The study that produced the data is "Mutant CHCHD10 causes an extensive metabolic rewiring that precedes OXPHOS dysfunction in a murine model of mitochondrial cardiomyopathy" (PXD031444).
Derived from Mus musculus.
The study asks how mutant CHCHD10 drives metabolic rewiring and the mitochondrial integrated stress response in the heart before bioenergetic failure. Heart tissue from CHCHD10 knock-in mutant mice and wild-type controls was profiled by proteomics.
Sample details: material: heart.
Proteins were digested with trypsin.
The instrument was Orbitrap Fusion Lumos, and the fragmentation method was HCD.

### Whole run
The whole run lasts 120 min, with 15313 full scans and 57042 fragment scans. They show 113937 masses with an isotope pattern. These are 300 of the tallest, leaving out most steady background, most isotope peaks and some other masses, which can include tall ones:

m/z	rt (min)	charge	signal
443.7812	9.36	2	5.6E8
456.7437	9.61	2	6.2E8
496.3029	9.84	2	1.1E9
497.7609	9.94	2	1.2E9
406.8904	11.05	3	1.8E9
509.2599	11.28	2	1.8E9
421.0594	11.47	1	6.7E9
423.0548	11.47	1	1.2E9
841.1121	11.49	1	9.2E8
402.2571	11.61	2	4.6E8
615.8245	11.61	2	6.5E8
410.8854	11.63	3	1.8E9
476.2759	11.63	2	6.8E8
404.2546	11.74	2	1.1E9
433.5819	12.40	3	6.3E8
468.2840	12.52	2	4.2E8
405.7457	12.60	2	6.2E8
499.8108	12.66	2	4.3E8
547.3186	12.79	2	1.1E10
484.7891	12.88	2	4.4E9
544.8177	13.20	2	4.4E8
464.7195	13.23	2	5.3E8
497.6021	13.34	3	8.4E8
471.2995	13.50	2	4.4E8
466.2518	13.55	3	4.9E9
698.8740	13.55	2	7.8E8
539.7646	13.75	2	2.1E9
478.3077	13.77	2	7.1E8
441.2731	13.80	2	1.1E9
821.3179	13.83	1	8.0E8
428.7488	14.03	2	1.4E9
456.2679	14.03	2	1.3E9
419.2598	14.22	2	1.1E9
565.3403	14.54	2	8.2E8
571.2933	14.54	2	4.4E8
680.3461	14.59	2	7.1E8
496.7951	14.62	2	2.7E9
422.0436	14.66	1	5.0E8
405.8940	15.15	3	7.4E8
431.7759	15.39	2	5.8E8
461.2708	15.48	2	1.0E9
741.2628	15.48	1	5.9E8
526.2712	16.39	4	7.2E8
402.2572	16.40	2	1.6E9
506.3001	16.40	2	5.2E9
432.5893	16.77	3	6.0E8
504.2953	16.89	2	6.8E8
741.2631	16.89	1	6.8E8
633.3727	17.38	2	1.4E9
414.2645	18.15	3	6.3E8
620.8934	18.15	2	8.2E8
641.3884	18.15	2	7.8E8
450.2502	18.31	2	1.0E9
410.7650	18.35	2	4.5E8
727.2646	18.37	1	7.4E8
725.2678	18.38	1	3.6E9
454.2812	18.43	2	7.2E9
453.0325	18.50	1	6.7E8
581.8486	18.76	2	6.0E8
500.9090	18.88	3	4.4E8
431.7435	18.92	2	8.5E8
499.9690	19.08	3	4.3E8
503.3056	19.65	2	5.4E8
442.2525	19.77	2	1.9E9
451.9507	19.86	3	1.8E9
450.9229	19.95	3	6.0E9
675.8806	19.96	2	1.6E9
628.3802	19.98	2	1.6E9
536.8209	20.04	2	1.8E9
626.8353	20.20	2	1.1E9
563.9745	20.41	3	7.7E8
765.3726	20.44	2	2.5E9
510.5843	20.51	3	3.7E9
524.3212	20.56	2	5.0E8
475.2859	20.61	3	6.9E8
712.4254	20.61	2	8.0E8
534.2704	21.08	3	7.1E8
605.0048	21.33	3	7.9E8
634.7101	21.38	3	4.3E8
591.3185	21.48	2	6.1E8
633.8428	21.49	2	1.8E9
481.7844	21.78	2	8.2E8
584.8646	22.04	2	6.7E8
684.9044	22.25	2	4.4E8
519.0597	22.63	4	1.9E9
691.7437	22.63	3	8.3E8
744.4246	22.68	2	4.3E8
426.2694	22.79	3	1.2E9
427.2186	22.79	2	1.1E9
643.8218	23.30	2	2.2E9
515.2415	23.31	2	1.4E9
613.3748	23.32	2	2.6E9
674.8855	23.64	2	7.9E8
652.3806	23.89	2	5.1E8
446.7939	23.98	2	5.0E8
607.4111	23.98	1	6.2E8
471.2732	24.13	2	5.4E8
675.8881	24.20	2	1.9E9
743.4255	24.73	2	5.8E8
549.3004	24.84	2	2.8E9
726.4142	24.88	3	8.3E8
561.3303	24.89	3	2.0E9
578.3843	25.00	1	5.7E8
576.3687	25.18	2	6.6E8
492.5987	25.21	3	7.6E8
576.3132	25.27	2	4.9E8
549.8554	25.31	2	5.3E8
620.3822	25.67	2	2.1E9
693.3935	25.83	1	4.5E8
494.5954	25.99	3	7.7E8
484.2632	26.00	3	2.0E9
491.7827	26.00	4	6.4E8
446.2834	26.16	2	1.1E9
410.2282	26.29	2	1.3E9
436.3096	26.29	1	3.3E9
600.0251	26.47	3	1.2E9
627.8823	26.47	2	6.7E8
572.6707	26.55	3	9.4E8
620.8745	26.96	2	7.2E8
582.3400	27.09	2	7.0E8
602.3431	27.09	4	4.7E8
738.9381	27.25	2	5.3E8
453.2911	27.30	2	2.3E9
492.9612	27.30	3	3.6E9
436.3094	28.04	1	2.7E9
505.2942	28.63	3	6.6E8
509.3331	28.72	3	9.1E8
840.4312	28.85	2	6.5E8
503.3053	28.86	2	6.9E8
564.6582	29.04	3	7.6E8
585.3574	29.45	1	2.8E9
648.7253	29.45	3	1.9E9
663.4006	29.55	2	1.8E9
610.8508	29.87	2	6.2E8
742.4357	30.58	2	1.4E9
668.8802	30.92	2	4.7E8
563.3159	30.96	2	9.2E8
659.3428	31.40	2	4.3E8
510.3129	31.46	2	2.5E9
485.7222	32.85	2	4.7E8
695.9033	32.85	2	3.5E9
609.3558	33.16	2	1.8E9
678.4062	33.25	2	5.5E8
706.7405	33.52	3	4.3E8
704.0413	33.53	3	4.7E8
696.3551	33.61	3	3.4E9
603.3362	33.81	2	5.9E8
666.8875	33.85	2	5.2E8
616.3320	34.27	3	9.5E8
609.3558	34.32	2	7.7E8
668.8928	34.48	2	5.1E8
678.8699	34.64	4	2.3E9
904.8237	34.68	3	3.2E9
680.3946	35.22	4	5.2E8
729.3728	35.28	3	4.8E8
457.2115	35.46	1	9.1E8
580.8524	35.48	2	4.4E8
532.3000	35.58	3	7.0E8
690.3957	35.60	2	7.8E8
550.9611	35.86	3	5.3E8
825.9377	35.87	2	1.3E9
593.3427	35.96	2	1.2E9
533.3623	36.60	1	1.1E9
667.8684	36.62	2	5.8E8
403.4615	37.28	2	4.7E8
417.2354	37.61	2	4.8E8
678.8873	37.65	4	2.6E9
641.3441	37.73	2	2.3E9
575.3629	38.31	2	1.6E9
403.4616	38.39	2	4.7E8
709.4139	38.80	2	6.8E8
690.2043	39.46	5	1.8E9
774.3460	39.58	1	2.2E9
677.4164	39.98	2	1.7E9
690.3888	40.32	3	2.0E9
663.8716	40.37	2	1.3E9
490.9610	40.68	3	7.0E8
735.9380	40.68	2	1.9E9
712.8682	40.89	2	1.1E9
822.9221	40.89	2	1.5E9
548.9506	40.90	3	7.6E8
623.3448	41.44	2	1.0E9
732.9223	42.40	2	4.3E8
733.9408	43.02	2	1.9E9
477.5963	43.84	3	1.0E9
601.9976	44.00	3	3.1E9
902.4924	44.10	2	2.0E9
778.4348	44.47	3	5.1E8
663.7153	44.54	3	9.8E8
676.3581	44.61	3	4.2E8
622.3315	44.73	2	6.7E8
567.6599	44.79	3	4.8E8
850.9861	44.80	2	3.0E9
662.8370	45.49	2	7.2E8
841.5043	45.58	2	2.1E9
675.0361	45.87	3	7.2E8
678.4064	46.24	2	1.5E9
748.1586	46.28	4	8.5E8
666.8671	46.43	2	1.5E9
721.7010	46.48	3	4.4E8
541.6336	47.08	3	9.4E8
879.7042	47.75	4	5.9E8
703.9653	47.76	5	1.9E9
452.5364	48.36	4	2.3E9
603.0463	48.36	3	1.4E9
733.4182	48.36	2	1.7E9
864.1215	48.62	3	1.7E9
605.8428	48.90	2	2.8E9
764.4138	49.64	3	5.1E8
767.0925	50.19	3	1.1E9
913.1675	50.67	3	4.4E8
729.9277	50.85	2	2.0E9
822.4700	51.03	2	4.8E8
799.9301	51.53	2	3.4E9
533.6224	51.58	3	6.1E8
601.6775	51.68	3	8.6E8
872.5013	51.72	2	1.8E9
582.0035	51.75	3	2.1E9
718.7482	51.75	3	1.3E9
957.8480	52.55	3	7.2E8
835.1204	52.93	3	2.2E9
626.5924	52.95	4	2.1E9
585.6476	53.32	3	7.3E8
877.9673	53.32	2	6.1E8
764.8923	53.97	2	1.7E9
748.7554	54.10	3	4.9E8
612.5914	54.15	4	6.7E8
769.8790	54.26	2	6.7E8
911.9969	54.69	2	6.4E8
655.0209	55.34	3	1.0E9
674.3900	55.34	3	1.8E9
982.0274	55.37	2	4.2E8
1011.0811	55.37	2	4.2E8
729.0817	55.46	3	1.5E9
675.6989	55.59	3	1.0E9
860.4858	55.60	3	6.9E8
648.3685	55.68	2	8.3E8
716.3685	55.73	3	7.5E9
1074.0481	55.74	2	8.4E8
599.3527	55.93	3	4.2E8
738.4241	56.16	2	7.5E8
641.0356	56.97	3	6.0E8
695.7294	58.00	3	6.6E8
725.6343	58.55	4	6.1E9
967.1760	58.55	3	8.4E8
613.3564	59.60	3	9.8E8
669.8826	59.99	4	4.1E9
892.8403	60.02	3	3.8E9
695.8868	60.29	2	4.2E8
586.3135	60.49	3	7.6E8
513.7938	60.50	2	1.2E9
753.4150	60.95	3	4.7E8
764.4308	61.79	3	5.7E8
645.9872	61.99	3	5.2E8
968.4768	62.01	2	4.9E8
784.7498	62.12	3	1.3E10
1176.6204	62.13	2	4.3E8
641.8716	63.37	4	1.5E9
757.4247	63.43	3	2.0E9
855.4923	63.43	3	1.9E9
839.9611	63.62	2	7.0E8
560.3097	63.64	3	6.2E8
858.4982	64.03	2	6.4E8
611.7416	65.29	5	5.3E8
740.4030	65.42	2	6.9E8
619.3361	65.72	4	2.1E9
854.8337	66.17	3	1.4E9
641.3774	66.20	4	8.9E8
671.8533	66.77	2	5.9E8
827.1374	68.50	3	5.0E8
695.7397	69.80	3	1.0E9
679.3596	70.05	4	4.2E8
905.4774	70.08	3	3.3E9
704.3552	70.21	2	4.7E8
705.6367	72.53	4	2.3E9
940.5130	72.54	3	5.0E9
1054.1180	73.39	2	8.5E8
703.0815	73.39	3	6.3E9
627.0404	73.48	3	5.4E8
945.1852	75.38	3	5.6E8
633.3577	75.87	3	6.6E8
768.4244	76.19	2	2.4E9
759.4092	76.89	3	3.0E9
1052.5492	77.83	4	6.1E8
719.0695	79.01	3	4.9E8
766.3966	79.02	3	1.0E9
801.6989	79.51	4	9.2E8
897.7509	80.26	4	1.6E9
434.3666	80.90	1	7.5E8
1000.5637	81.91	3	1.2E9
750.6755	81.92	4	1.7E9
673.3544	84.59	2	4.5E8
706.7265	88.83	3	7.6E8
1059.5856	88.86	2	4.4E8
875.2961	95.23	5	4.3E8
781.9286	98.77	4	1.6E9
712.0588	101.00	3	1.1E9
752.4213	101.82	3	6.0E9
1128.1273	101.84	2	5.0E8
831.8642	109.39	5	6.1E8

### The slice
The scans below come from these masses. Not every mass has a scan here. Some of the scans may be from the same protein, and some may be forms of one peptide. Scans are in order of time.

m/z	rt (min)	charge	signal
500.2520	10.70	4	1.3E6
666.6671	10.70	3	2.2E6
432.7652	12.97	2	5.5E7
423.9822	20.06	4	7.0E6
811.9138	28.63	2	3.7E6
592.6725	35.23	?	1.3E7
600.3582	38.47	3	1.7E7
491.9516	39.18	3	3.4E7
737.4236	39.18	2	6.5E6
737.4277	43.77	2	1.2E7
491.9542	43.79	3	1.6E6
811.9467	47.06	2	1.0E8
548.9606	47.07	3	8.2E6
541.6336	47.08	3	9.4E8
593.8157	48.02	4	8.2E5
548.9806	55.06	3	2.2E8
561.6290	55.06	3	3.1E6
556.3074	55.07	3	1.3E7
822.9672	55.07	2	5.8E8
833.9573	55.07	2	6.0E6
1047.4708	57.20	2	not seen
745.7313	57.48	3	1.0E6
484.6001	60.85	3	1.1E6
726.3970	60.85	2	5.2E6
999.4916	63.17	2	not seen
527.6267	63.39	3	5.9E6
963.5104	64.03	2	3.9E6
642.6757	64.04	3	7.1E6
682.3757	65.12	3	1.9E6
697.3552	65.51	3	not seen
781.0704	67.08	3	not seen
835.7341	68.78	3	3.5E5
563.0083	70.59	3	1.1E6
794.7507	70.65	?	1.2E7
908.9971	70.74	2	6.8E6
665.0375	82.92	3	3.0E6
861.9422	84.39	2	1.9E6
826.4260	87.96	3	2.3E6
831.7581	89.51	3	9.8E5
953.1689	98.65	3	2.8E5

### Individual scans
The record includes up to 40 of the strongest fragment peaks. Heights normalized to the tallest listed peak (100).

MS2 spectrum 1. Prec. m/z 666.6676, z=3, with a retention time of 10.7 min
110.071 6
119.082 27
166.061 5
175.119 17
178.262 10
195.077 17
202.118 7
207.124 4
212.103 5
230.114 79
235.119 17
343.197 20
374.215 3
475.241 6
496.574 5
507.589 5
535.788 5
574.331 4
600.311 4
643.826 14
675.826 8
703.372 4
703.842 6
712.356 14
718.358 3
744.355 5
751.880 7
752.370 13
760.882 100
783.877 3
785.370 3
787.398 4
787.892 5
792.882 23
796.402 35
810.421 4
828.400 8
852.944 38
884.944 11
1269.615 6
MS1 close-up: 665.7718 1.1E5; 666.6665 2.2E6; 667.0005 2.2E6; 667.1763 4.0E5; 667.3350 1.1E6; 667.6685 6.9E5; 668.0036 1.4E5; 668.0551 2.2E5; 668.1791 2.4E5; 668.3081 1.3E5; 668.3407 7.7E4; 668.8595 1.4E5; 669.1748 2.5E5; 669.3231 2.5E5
Fragment assignments: 760.882 y13-CH4SO^2, 230.114 b2, 852.944 y15-CH4SO^2, 796.402 y14-CH4SO^2, 792.882 y13^2, 343.197 b3, 175.119 y1, 643.826 y11-CH4SO^2, 712.356 y12-CH4SO^2, 884.944 y15^2, 675.826 y11^2, 828.400 y14^2, 202.118 a2, 110.071 immonium H, 744.355 y12^2, 212.103 b2-H2O, 574.331 y5, 703.372 y6, 718.358 b7-NH3, 783.877 y13-H2O^2, 374.215 y3
Suggested sequence: TQLAPHSEQM[Oxidation]RESLAQR (0.98)

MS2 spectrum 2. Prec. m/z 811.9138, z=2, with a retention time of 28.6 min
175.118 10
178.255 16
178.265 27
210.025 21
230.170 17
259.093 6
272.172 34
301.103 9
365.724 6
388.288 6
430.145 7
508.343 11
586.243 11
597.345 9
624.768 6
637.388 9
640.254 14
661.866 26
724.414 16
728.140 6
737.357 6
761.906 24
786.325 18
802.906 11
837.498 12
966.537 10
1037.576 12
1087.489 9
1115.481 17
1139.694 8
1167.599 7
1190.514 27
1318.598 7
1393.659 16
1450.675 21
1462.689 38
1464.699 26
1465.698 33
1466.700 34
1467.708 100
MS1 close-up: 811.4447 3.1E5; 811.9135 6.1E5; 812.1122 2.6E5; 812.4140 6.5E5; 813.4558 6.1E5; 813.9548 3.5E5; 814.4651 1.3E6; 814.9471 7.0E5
Fragment assignments: none made
Suggested sequence: unidentified

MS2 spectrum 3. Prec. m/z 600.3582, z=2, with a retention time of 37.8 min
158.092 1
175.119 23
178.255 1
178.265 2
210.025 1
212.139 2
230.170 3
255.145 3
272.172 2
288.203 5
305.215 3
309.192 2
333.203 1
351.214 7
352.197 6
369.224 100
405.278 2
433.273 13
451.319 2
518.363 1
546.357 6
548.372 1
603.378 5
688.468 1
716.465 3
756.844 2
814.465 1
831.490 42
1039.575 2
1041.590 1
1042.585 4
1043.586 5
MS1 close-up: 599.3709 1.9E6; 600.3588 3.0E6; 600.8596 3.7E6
Fragment assignments: 369.224 y3, 831.490 b5, 175.119 y1, 433.273 b1, 351.214 y3-H2O, 352.197 y3-NH3, 546.357 b2, 603.378 b3, 255.145 y2-NH3, 716.465 b4, 305.215 whole tag, 272.172 y2, 405.278 a1, 518.363 a2, 158.092 y1-NH3, 688.468 a4, 814.465 b5-NH3
Suggested sequence: [TMTpro]-QIGIDPPR (0.99)

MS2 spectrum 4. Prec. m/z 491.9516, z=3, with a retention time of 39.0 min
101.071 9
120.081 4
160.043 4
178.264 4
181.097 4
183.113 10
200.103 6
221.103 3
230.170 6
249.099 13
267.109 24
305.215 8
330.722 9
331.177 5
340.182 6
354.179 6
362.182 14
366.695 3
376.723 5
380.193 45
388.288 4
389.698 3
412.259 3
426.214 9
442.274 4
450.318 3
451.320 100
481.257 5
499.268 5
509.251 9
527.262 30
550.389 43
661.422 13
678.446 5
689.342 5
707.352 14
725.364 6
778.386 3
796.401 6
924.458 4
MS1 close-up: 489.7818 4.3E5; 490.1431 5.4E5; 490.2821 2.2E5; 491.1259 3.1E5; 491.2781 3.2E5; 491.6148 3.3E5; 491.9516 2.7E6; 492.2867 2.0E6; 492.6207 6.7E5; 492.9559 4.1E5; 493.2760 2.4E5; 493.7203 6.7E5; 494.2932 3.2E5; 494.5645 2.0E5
Fragment assignments: 451.320 y1, 380.193 b3, 550.389 y2, 527.262 b4, 267.109 b2, 707.352 b6-H2O, 362.182 b3-H2O, 661.422 y3-NH3, 249.099 b2-H2O, 509.251 b4-H2O, 101.071 immonium Q, 305.215 whole tag, 354.179 b6-H2O^2, 200.103 internal AQ, 725.364 b6, 796.401 b7, 499.268 a4, 678.446 y3, 924.458 b8, 120.081 immonium F, 778.386 b7-H2O, 389.698 b7-H2O^2
Suggested sequence: EHLFPTAQVK[TMTpro] (0.99)

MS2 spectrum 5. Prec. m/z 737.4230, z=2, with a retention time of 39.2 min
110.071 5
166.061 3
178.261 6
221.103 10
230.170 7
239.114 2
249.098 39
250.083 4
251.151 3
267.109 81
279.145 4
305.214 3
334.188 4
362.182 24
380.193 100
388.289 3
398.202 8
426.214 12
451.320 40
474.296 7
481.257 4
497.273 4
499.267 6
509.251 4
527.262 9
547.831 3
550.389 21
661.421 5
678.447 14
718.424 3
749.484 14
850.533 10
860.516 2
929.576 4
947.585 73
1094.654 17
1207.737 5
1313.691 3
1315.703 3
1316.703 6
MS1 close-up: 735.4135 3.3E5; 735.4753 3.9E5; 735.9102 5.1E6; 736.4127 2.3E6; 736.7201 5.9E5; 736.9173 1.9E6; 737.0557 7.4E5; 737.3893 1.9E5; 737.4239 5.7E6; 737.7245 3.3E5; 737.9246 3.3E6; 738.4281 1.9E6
The same neutral mass as scan 4, at another charge and at about the same time. The peaks in common include that scan's b2, b3, b4, y1, y2 and y3.
Fragment assignments: 380.193 b3, 267.109 b2, 947.585 y6, 451.320 y1, 249.098 b2-H2O, 362.182 b3-H2O, 550.389 y2, 1094.654 y7, 678.447 y3, 749.484 y4, 850.533 y5, 527.262 b4, 398.202 internal PTAQ, 474.296 y6^2, 499.267 a4, 661.421 y3-NH3, 110.071 immonium H, 1207.737 y8, 929.576 y6-H2O, 497.273 internal PTAQV, 509.251 b4-H2O, 305.214 whole tag, 547.831 y7^2, 251.151 internal HL, 239.114 a2
Suggested sequence: EHLFPTAQVK[TMTpro] (0.99)

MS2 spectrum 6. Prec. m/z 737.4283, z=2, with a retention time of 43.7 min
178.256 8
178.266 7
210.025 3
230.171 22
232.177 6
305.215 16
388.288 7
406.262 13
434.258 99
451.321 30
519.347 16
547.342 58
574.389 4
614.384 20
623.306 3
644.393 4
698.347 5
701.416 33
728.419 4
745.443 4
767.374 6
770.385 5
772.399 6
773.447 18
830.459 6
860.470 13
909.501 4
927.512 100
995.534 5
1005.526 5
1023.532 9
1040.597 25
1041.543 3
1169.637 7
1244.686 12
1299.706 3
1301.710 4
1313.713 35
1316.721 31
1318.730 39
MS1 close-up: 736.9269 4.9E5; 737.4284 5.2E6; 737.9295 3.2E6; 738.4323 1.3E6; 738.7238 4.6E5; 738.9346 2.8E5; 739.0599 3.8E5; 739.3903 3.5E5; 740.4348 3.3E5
Fragment assignments: 927.512 y5, 434.258 b1, 547.342 b2, 701.416 y3, 451.321 y1, 1040.597 y6, 614.384 y2, 305.215 whole tag, 519.347 a2, 860.470 b5, 406.262 a1, 1023.532 b6, 830.459 y4, 1005.526 b6-H2O, 995.534 a6, 728.419 precursor-H2O^2, 909.501 y5-H2O, 644.393 b3
Suggested sequence: [TMTpro]-ELPESYK[TMTpro] (0.99)

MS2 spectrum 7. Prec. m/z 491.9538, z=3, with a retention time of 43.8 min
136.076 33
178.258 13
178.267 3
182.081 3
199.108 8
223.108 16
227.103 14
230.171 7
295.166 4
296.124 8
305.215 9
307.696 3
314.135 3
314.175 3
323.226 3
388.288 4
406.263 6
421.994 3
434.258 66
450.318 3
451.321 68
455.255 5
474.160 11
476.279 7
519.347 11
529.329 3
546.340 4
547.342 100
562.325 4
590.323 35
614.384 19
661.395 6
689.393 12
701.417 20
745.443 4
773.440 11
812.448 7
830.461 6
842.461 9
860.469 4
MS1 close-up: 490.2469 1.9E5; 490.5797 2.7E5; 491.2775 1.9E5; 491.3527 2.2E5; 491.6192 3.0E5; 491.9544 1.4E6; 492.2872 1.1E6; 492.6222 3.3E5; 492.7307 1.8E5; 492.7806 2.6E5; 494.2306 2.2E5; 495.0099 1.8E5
The same neutral mass as scan 6, at another charge and at about the same time. Shared peaks include that scan's b1, b2, b5, y1, y2, y3 and y4.
Fragment assignments: 547.342 b2, 451.321 y1, 434.258 b1, 136.076 immonium Y, 701.417 y3, 614.384 y2, 227.103 internal PE, 773.440 b4, 519.347 a2, 305.215 whole tag, 842.461 b5-H2O, 296.124 internal PES-H2O, 199.108 internal PE-CO, 812.448 y4-H2O, 406.263 a1, 830.461 y4, 455.255 y5-H2O^2, 860.469 b5, 745.443 a4, 314.135 internal PES, 529.329 b2-H2O, 307.696 y2^2
Suggested sequence: [TMTpro]-ELPESYK[TMTpro] (0.99)

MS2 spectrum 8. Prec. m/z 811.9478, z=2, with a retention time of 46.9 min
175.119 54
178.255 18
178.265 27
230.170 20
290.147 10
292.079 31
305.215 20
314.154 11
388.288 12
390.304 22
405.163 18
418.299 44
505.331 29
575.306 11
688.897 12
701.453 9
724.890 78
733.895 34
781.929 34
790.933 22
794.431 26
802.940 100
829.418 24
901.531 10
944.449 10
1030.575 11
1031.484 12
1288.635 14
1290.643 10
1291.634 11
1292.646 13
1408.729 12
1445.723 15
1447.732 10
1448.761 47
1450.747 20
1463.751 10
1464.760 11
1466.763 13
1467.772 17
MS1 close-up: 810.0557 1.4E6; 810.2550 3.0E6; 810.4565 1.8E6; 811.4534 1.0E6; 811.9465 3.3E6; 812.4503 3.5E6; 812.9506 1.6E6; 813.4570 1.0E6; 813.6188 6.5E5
Fragment assignments: 802.940 precursor-H2O^2, 724.890 b10^2, 175.119 y1, 1448.761 b10, 418.299 b1, 505.331 b2, 390.304 a1, 305.215 whole tag, 575.306 y4-H2O, 1030.575 b7, 901.531 b6, 290.147 y2, 701.453 b4
Suggested sequence: [TMTpro]-LSPVAEEFRDR (0.99)

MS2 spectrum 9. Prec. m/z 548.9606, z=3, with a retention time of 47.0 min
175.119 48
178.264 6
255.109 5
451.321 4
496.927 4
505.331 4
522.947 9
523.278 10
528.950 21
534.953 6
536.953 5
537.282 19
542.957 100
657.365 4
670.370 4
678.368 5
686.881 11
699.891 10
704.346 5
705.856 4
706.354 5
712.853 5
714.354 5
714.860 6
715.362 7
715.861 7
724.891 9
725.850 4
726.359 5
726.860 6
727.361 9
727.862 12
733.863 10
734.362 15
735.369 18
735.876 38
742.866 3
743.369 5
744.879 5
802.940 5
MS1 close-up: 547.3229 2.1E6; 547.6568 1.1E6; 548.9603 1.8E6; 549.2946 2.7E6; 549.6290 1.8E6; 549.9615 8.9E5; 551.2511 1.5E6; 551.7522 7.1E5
Fragment assignments: none made
Suggested sequence: none found

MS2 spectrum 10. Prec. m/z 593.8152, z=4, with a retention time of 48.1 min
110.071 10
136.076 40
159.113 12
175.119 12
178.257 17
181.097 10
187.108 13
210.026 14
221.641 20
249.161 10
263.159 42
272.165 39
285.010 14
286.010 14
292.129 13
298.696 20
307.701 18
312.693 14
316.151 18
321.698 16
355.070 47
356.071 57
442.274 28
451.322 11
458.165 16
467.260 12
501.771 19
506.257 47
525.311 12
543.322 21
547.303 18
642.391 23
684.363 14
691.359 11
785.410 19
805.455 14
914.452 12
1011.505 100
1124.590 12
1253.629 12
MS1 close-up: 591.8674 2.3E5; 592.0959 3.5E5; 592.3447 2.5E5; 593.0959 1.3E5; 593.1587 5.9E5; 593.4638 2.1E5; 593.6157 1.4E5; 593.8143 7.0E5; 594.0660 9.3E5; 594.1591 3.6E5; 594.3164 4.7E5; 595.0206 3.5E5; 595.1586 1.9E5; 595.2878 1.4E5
Fragment assignments: 1011.505 y8, 506.257 y8^2, 263.159 b2-H2O^2, 136.076 immonium Y, 272.165 b2^2, 442.274 b1, 642.391 b3, 543.322 b2, 221.641 b1^2, 785.410 y6, 501.771 b6-H2O^2, 316.151 internal SVE, 547.303 y4, 321.698 b3^2, 805.455 b4, 684.363 y5, 312.693 b3-H2O^2, 187.108 internal SV, 292.129 internal YQ, 914.452 y7, 525.311 b2-H2O, 159.113 internal SV-CO, 467.260 b5^2, 1253.629 y10, 175.119 y1, 1124.590 y9, 110.071 immonium H
Suggested sequence: [TMTpro]-HTVYQSVELPETHQMLR (0.99)

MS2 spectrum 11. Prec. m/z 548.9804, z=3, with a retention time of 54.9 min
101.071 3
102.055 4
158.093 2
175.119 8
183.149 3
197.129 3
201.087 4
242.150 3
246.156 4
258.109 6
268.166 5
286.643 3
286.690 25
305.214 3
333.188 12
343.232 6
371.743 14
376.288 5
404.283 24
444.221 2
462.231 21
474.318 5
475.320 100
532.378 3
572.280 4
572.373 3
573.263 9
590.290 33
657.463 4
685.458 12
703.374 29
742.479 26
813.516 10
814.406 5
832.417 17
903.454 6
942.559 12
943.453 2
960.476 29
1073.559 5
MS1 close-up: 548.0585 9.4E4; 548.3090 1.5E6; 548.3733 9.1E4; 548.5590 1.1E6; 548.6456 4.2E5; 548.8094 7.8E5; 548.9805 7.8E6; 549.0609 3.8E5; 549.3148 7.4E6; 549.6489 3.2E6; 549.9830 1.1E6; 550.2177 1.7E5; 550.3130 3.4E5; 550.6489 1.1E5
Fragment assignments: 475.320 b2, 590.290 y5, 703.374 y6, 960.476 y9, 742.479 b5, 404.283 b1, 462.231 y4, 832.417 y7, 685.458 b4, 333.188 y3, 942.559 b7, 813.516 b6, 573.263 y5-NH3, 175.119 y1, 903.454 y8, 258.109 internal QE, 268.166 internal PLG, 376.288 a1, 814.406 y7-H2O, 1073.559 y10, 657.463 a4, 572.280 y5-H2O, 102.055 immonium E, 201.087 internal AE, 246.156 y2, 101.071 immonium Q, 286.643 y5-H2O^2, 305.214 whole tag, 242.150 internal LQ, 572.373 b3, 444.221 y4-H2O, 158.093 y1-NH3, 943.453 y9-NH3
Suggested sequence: [TMTpro]-VAPLGAELQESAR (0.99)

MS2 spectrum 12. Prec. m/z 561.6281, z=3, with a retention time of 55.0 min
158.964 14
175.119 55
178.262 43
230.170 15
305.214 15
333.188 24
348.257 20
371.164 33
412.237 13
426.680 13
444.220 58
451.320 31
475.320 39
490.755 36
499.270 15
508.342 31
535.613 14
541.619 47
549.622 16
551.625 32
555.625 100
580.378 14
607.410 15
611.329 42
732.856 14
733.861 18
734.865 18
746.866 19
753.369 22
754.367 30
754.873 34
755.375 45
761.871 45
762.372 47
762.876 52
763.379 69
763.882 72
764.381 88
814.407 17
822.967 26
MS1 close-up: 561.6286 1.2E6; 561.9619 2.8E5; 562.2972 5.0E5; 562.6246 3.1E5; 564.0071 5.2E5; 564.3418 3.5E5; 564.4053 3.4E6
Fragment assignments: none made
Suggested sequence: not identified

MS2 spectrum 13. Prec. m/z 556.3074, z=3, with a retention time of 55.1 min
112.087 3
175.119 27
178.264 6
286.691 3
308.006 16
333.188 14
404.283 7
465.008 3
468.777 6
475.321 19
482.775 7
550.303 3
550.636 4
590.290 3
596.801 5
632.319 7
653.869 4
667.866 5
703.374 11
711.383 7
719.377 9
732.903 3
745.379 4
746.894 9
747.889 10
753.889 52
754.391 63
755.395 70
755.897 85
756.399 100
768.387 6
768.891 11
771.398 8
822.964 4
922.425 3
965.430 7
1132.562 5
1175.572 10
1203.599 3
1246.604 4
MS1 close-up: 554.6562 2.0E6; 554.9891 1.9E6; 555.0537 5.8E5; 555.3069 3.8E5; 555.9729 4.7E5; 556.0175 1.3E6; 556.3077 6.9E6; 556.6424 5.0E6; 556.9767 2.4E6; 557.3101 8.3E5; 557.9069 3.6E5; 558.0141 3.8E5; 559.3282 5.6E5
Against scan 11, this peptide measures about 21.98 Da heavier. Shared peaks include that scan's b1, b2, y1, y3, y5 and y6.
Fragment assignments: 175.119 y1, 475.321 b2, 333.188 y3, 703.374 y6, 1175.572 y11-NH3, 965.430 y9-NH3, 632.319 y12^2, 404.283 b1, 596.801 y11^2, 1246.604 y12-NH3, 550.636 precursor-NH3^3, 550.303 precursor-H2O^3, 590.290 y5, 112.087 immonium R-NH3
Suggested sequence: [TMTpro]-VAPLGAELQESAR + a sodium ion in place of a proton (+21.982 Da) (site open) (0.90)

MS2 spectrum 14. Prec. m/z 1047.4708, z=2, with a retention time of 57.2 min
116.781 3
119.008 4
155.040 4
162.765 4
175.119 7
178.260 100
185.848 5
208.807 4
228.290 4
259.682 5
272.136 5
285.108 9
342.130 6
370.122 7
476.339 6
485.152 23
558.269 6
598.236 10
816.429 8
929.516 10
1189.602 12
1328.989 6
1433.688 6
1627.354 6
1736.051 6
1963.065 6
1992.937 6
Fragment assignments: none made
Suggested sequence: unassigned

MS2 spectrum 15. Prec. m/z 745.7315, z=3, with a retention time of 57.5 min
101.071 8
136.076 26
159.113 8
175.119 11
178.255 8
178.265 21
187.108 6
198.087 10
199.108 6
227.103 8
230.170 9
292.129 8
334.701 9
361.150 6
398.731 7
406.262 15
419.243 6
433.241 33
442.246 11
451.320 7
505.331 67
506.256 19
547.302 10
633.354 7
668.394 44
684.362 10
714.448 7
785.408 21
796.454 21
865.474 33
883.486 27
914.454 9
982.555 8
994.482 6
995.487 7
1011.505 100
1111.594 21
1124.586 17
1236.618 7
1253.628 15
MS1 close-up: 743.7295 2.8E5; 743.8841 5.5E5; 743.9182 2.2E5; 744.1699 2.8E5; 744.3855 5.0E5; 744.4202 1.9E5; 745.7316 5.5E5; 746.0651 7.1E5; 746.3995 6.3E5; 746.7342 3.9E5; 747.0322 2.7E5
Against scan 10, the neutral mass is about 137.06 Da lighter. The peaks in common include scan 10's y4, y5, y6, y7, y8, y8^2, y9 and y10. Shifted by that mass: scan 10's b2 to 406.262 (b1 here), b3 to 505.331 (b2 here), b4 to 668.394 (b3 here).
Fragment assignments: 1011.505 y8, 505.331 b2, 668.394 b3, 865.474 b5-H2O, 883.486 b5, 136.076 immonium Y, 796.454 b4, 785.408 y6, 1111.594 b7, 506.256 y8^2, 1124.586 y9, 1253.628 y10, 406.262 b1, 175.119 y1, 684.362 y5, 547.302 y4, 914.454 y7, 159.113 internal SV-CO, 292.129 internal YQ, 227.103 internal PE, 101.071 immonium Q, 982.555 b6, 995.487 y8-NH3 13C, 419.243 y3, 994.482 y8-NH3, 199.108 internal PE-CO, 187.108 internal SV
Suggested sequence: [TMTpro]-TVYQSVELPETHQMLR (0.99)

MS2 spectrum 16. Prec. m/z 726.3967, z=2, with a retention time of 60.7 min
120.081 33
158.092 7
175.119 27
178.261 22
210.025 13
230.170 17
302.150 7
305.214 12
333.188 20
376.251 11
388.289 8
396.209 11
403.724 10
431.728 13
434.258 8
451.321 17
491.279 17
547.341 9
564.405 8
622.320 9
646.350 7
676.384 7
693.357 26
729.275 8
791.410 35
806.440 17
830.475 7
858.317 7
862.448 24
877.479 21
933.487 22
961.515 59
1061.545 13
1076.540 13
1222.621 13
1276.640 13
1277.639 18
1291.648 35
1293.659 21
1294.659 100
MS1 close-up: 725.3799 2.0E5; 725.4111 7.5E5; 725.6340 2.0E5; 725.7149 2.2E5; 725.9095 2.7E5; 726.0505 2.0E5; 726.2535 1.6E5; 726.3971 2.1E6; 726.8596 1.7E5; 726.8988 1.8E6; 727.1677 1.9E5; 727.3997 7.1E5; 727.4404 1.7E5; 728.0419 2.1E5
Fragment assignments: 961.515 y9, 175.119 y1, 693.357 b4, 877.479 b6, 333.188 y3, 491.279 b2, 806.440 b5, 1076.540 y10, 305.214 whole tag, 376.251 b1, 622.320 b3, 830.475 y8, 646.350 y6, 158.092 y1-NH3
Suggested sequence: [TMTpro]-ADMALALESAR (0.99)

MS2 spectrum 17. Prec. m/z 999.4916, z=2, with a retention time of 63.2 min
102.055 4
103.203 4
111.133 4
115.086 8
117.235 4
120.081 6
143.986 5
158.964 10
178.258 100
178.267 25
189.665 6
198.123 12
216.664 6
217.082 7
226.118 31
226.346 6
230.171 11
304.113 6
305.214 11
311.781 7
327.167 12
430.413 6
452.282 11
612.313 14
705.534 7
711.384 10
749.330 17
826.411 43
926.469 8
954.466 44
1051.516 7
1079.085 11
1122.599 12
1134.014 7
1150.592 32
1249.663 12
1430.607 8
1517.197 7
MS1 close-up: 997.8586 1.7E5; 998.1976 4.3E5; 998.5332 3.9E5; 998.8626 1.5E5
Fragment assignments: 954.466 b5, 826.411 b4, 1150.592 b7, 749.330 y7, 612.313 b2, 327.167 internal PQT, 1122.599 a7, 1249.663 b8, 452.282 b1, 305.214 whole tag, 711.384 b3, 926.469 a5, 217.082 y2-H2O, 1051.516 b6, 304.113 y3-H2O, 120.081 immonium F, 102.055 immonium E
Suggested sequence: [TMTpro]-FC[Carbamidomethyl]VDQPVVPQTTSES (0.99)

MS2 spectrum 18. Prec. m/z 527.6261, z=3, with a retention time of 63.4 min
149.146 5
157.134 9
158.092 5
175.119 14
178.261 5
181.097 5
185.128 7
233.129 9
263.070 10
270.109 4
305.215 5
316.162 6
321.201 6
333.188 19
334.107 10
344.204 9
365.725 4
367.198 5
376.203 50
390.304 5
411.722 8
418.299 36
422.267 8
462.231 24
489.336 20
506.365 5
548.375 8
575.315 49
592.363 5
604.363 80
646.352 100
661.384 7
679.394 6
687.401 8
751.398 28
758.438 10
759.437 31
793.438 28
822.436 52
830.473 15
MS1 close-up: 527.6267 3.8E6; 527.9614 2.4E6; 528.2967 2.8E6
Against scan 16, this peptide measures about 129.08 Da heavier. The peaks in common include scan 16's y1, y3, y6 and y8. Shifted by that mass: scan 16's b3 to 751.398 (b4 here), b4 to 822.436 (b5 here).
Fragment assignments: 646.352 y6, 604.363 b3, 822.436 b5, 575.315 y5, 418.299 b1, 759.437 y7, 751.398 b4, 462.231 y4, 489.336 b2, 333.188 y3, 830.473 y8, 175.119 y1, 758.438 b5-CH4SO, 334.107 internal ADM[Oxidation], 263.070 internal DM[Oxidation], 157.134 internal AL-CO, 687.401 b4-CH4SO, 185.128 internal AL, 316.162 y3-NH3, 390.304 a1, 158.092 y1-NH3, 305.215 whole tag
Suggested sequence: [TMTpro]-LADM[Oxidation]ALALESAR (0.99)

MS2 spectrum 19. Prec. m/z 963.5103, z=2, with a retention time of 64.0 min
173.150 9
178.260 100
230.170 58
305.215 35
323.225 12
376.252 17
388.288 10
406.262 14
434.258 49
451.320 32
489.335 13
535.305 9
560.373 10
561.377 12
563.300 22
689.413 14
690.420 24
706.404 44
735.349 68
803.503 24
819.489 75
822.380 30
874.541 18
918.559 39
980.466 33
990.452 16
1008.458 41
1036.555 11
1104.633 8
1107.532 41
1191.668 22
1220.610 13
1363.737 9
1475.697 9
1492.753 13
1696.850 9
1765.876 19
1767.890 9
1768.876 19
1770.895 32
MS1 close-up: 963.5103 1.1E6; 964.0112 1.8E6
Fragment assignments: 819.489 y5, 735.349 b4, 434.258 b1, 706.404 y4, 1008.458 b6, 1107.532 b7, 918.559 y6, 305.215 whole tag, 980.466 a6, 451.320 y1, 822.380 b5, 563.300 b2, 1191.668 y8, 990.452 b6-H2O, 406.262 a1, 1220.610 b8, 1492.753 y11, 535.305 a2, 1475.697 b11, 1104.633 y7
Suggested sequence: [TMTpro]-EEGDSWVLN[Ammonia-loss]GTK[TMTpro] (0.70)

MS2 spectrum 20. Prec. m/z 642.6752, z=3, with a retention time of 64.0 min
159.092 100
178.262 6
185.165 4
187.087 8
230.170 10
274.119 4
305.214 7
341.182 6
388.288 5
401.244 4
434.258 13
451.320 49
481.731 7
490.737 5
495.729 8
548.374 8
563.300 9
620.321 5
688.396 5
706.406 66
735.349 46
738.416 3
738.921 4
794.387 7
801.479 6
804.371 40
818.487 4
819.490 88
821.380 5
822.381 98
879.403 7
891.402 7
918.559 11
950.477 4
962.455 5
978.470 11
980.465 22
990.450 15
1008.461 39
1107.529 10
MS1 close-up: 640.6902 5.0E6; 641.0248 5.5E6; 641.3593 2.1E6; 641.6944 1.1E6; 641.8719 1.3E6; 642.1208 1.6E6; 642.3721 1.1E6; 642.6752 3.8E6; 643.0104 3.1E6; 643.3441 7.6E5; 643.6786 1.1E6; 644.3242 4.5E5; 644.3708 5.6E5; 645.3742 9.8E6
Fragment assignments: 159.092 immonium W, 822.381 b5, 819.490 y5, 706.406 y4, 451.320 y1, 735.349 b4, 804.371 b5-H2O, 1008.461 b6, 980.465 a6, 990.450 b6-H2O, 434.258 b1, 918.559 y6, 1107.529 b7, 563.300 b2, 305.214 whole tag, 794.387 a5, 801.479 y5-H2O, 620.321 b3, 688.396 y4-H2O, 401.244 y5-H2O^2, 274.119 internal SW
Suggested sequence: [TMTpro]-EEGDSWVLN[Ammonia-loss]GTK[TMTpro] (0.70)

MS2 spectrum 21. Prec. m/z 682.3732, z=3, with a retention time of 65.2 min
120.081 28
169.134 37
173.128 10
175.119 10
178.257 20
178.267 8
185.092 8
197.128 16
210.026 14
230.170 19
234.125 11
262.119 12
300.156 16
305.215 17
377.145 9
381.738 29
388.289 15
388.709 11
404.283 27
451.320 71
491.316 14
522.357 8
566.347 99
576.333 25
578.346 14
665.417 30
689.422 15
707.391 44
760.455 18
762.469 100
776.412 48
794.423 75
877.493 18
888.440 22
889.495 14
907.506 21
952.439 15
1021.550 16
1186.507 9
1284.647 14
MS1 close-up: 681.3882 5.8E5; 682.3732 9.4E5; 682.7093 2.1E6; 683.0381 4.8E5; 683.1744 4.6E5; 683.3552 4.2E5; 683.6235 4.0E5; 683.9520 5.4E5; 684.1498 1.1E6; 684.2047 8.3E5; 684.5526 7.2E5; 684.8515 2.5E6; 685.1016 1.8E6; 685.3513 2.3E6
Fragment assignments: 762.469 y4, 566.347 y2, 794.423 b5, 451.320 y1, 776.412 b5-H2O, 707.391 b4, 169.134 internal PV-CO, 665.417 y3, 381.738 y4^2, 120.081 immonium F, 404.283 b1, 907.506 b6, 877.493 y5, 305.215 whole tag, 197.128 internal PV, 1021.550 b7, 491.316 b2, 889.495 b6-H2O, 578.346 b3, 262.119 internal NF, 234.125 internal NF-CO, 377.145 internal NFD
Suggested sequence: [TMTpro]-VSSESINFDPVDK[TMTpro] (0.99)

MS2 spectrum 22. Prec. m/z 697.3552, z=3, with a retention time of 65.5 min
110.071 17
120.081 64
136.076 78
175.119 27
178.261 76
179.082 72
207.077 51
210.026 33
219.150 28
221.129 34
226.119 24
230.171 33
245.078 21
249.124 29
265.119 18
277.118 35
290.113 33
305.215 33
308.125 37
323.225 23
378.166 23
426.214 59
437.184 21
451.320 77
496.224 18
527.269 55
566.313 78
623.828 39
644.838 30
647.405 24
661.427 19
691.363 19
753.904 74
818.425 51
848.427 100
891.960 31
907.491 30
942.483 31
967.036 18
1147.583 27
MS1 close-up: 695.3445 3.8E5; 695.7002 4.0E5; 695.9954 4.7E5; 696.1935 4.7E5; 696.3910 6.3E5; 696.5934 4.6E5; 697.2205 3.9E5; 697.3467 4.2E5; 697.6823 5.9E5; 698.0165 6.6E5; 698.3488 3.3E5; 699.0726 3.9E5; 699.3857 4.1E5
Fragment assignments: none made
Suggested sequence: unknown

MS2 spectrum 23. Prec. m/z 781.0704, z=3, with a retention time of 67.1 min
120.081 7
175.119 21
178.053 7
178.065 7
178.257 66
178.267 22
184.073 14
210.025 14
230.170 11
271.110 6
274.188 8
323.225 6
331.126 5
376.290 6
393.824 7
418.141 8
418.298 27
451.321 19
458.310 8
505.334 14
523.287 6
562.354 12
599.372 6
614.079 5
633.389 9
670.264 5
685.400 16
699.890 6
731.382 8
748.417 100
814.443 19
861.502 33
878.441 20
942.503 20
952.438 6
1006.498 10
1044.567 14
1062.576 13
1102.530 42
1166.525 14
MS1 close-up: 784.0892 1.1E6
Fragment assignments: 748.417 b5, 1102.530 y10-CH4SO, 861.502 b6, 418.298 b1, 175.119 y1, 878.441 y8, 942.503 y9-CH4SO, 814.443 y8-CH4SO, 685.400 y7-CH4SO, 505.334 b2, 1044.567 b8-H2O, 1166.525 y10, 1062.576 b8, 562.354 b3, 1006.498 y9, 633.389 b4, 731.382 y7-H2O, 274.188 y2, 418.141 internal C[Carbamidomethyl]QE, 458.310 y4, 331.126 internal SGAD
Suggested sequence: [TMTpro]-ISGADINSIC[Carbamidomethyl]QESGM[Oxidation]LAVR (0.99)

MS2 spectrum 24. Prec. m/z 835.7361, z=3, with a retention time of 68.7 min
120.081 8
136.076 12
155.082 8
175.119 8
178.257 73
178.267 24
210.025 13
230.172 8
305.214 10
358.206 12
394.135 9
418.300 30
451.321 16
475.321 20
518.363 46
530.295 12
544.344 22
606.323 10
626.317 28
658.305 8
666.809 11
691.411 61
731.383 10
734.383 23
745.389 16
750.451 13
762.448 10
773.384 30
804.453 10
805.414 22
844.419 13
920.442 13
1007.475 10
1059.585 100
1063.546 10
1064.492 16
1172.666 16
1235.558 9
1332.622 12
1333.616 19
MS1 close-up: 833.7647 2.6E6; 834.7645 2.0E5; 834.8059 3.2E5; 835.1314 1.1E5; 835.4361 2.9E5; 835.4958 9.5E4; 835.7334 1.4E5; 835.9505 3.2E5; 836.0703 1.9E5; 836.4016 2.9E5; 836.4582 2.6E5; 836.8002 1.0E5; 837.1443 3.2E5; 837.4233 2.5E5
Fragment assignments: 418.300 b1, 773.384 b4, 626.317 b3, 734.383 y8, 805.414 y9, 475.321 b2, 1333.616 y15 13C, 1064.492 y12, 745.389 a4, 920.442 y10, 844.419 b5, 1332.622 y15, 666.809 y15^2, 606.323 y6, 305.214 whole tag, 1007.475 y11, 1235.558 y14, 175.119 y1, 658.305 y15-NH3^2, 120.081 immonium F
Suggested sequence: [TMTpro]-IGC[Trioxidation]FALSEPGNGSDAGAASTTAR (0.90)

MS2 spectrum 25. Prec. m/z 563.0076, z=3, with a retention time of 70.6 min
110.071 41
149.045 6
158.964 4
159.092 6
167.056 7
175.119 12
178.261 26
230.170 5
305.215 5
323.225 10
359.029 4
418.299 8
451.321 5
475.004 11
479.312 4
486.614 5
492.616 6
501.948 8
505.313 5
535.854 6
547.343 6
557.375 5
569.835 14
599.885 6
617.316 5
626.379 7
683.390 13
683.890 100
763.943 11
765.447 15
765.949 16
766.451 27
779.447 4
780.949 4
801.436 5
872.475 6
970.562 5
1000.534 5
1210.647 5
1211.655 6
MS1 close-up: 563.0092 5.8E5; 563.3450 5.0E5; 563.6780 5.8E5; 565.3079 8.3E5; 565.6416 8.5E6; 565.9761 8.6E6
Fragment assignments: 175.119 y1, 535.854 b7^2, 159.092 immonium W, 872.475 y7, 599.885 b8^2, 305.215 whole tag, 801.436 y6, 617.316 y4, 557.375 b2-NH3, 1000.534 y8, 479.312 b6^2
Suggested sequence: [TMTpro]-RLLQAAIQQWR (0.90)

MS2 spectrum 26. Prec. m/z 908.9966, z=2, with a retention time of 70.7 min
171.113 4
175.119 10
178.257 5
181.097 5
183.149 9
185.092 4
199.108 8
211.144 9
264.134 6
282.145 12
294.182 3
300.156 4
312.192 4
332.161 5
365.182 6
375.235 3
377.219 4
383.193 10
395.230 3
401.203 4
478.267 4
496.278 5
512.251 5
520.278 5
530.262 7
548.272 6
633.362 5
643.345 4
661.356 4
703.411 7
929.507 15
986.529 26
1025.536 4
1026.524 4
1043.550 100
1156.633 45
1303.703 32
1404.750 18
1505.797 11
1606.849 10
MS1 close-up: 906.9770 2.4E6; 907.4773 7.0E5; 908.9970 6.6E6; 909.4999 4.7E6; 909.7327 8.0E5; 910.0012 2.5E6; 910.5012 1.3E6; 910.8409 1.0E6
Fragment assignments: 929.507 b5, 175.119 y1, 1025.536 y8, 661.356 b3-H2O, 375.235 y3
Suggested sequence: [TMTpro]-M[Oxidation]VQLHTFHQSLR (0.60)

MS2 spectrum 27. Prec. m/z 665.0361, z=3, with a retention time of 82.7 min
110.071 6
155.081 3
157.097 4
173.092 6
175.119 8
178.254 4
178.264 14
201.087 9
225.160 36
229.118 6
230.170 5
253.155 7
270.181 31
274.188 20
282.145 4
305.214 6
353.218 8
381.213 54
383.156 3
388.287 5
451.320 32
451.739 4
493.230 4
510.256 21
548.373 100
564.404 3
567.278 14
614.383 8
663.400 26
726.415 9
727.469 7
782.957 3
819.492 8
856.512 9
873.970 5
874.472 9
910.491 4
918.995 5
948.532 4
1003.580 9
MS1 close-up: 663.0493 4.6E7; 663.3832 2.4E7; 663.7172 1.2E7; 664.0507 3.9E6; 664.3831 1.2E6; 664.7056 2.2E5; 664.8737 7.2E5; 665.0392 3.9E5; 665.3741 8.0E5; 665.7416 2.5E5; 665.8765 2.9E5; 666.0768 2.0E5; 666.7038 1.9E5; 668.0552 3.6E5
Fragment assignments: 451.320 y1, 201.087 b2, 856.512 y4, 1003.580 y5, 726.415 y9^2, 614.383 y2, 727.469 y3, 173.092 a2, 110.071 immonium H, 305.214 whole tag, 282.145 b3-H2O, 782.957 y10^2
Suggested sequence: EAVELPLTHFELYK[TMTpro] (0.99)

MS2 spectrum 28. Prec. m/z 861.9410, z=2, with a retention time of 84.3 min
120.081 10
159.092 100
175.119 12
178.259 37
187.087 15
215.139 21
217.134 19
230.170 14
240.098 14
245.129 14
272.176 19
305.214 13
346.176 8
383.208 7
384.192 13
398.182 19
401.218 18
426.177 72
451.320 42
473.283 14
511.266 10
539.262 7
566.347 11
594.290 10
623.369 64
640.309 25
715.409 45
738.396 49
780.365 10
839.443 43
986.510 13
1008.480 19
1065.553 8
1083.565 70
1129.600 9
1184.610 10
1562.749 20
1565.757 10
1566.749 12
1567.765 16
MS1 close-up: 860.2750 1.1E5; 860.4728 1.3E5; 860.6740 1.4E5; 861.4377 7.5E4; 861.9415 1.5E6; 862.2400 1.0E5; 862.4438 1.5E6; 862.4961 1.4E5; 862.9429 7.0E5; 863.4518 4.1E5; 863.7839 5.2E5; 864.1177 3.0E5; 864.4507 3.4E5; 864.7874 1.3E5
Fragment assignments: 159.092 immonium W, 715.409 y6, 1008.480 b5, 473.283 y4, 305.214 whole tag, 175.119 y1, 594.290 b2, 780.365 b3, 1129.600 y9
Suggested sequence: [TMTpro]-C[Carbamidomethyl]EWIDLENLAR (0.90)

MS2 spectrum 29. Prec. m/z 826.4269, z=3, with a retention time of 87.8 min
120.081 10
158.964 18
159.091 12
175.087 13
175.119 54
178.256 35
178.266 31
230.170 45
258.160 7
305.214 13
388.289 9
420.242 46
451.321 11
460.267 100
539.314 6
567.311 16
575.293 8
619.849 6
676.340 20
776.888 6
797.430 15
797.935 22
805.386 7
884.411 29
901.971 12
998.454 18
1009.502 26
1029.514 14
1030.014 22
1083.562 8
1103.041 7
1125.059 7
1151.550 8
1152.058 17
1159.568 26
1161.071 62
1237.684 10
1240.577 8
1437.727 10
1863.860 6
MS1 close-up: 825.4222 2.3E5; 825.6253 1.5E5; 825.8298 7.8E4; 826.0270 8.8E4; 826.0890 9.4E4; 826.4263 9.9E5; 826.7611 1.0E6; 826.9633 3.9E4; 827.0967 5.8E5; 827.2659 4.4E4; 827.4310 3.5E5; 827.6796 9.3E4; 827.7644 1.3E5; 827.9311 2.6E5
Fragment assignments: 460.267 y3, 175.119 y1, 420.242 b1, 884.411 b4, 1009.502 b11^2, 1030.014 y13^2 13C, 797.935 y10^2 13C, 676.340 y5, 998.454 b5, 567.311 b2, 797.430 y10^2, 1029.514 y13^2, 305.214 whole tag, 159.091 immonium W, 120.081 immonium F, 1237.684 y7, 575.293 y4, 1240.577 b7, 805.386 y6, 539.314 a2
Suggested sequence: [TMTpro]-DFW[Oxidation]DNLEK[TMTpro]ETDWVR (0.75)

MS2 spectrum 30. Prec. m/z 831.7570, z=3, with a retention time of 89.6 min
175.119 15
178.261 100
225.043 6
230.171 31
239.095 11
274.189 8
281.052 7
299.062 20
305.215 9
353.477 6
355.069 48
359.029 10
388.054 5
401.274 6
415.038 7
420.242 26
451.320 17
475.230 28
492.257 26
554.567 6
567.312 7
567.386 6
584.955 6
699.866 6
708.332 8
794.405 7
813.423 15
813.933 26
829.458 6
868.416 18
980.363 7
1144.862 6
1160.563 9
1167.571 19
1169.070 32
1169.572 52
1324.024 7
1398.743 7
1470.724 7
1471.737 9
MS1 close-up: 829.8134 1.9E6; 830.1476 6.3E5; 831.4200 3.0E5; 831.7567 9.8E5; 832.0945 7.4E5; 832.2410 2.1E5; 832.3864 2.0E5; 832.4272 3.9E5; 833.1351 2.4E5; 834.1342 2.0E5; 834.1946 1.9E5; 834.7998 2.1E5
Fragment assignments: 475.230 y3-NH3, 492.257 y3, 420.242 b1, 868.416 b4, 175.119 y1, 813.423 y10^2, 305.215 whole tag, 274.189 y2, 708.332 y5, 567.312 b2, 699.866 y8^2
Suggested sequence: [TMTpro]-DFWDNLEK[TMTpro]ETDW[Dioxidation]VR (0.90)

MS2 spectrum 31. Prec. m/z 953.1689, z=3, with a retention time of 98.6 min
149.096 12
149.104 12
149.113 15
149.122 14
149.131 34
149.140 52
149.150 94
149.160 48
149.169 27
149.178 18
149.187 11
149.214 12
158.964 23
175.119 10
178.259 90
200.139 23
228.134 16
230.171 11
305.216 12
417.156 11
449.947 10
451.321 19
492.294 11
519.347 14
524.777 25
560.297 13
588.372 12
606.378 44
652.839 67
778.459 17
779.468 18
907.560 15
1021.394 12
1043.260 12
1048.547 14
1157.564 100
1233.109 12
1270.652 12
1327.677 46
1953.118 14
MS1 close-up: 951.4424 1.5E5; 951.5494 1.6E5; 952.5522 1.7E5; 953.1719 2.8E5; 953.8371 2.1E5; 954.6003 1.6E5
Fragment assignments: 1157.564 y11, 1327.677 y13, 606.378 b3, 1048.547 b7, 519.347 b2, 1270.652 y12, 588.372 b3-H2O, 305.216 whole tag, 175.119 y1
Suggested sequence: [TMTpro]-TLSPSEEAQGLLGLPSMAAEVEAPR (0.90)

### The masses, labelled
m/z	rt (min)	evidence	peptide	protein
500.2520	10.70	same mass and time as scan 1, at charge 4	TQLAPHSEQM[Oxidation]RESLAQR	Apoa1
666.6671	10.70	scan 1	TQLAPHSEQM[Oxidation]RESLAQR	Apoa1
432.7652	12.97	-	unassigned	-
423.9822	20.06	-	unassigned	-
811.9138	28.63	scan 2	unassigned	-
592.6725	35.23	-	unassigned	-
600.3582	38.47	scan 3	[TMTpro]-QIGIDPPR	Psmc4
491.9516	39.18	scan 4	EHLFPTAQVK[TMTpro]	Acads
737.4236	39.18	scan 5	EHLFPTAQVK[TMTpro]	Acads
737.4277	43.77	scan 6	[TMTpro]-ELPESYK[TMTpro]	Nudt6
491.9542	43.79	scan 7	[TMTpro]-ELPESYK[TMTpro]	Nudt6
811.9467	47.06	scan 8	[TMTpro]-LSPVAEEFRDR	Apoa1
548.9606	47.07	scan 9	unassigned	-
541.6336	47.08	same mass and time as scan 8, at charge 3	[TMTpro]-LSPVAEEFRDR	Apoa1
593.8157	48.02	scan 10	[TMTpro]-HTVYQSVELPETHQMLR	Acads
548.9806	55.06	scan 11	[TMTpro]-VAPLGAELQESAR	Apoa1
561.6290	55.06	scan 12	unassigned	-
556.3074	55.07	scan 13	[TMTpro]-VAPLGAELQESAR, carrying a sodium ion in place of a proton (+21.982 Da) at an undetermined site	Apoa1
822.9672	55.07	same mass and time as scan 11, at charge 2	[TMTpro]-VAPLGAELQESAR	Apoa1
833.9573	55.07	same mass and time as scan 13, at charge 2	[TMTpro]-VAPLGAELQESAR plus a sodium ion in place of a proton (+21.982 Da), site not determined	Apoa1
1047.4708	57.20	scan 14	unassigned	-
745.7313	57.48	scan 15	[TMTpro]-TVYQSVELPETHQMLR	Acads
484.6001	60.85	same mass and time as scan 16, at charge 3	[TMTpro]-ADMALALESAR	Acads
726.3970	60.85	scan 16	[TMTpro]-ADMALALESAR	Acads
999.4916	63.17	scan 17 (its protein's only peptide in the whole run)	[TMTpro]-FC[Carbamidomethyl]VDQPVVPQTTSES	Bcl7b (rests on one peptide)
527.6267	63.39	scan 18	[TMTpro]-LADM[Oxidation]ALALESAR	Acads
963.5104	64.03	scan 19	[TMTpro]-EEGDSWVLN[Ammonia-loss]GTK[TMTpro] (uncertain)	Acads, if the peptide is right
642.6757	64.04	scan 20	[TMTpro]-EEGDSWVLN[Ammonia-loss]GTK[TMTpro] (uncertain)	Acads, if the peptide is right
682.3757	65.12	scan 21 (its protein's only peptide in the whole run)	[TMTpro]-VSSESINFDPVDK[TMTpro]	Il6st (rests on one peptide)
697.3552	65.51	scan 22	unassigned	-
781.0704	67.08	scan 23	[TMTpro]-ISGADINSIC[Carbamidomethyl]QESGM[Oxidation]LAVR	Psmc4
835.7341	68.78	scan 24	[TMTpro]-IGC[Trioxidation]FALSEPGNGSDAGAASTTAR	Acads
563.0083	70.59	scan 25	[TMTpro]-RLLQAAIQQWR	Nudt6
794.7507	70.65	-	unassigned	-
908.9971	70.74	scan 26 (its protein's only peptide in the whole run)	[TMTpro]-M[Oxidation]VQLHTFHQSLR (uncertain)	Cep128, if the peptide is right (rests on one peptide)
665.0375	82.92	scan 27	EAVELPLTHFELYK[TMTpro]	Psmc4
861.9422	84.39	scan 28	[TMTpro]-C[Carbamidomethyl]EWIDLENLAR	Nudt6
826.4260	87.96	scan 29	[TMTpro]-DFW[Oxidation]DNLEK[TMTpro]ETDWVR (uncertain)	Apoa1, if the peptide is right
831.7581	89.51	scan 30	[TMTpro]-DFWDNLEK[TMTpro]ETDW[Dioxidation]VR	Apoa1
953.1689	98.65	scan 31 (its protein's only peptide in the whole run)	[TMTpro]-TLSPSEEAQGLLGLPSMAAEVEAPR	Pde4a (rests on one peptide)

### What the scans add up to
- Scans 1, 8, 11, 13 and 30: 4 peptides of Apolipoprotein A-I (Apoa1, Q00623). These scans cover residues 93-106, 142-154, 164-174 and 184-200 of its 264 residues. Scan 29 may belong here too.
- Scans 3, 23 and 27: 3 peptides of 26S proteasome regulatory subunit 6B (Psmc4, P54775). These scans cover residues 179-200 and 370-388 of its 418 residues.
- Scans 4, 5, 10, 15, 16, 18 and 24: 6 peptides of Short-chain specific acyl-CoA dehydrogenase, mitochondrial (Acads, Q07417). These scans cover residues 26-42, 63-72, 149-171 and 314-325 of its 412 residues. Scans 19 and 20 may belong here too.
- Scans 6, 7, 25 and 28: 3 peptides of Nucleoside diphosphate-linked moiety X motif 6 (Nudt6, Q8CH40). These scans cover residues 73-83, 243-253 and 301-307 of its 313 residues.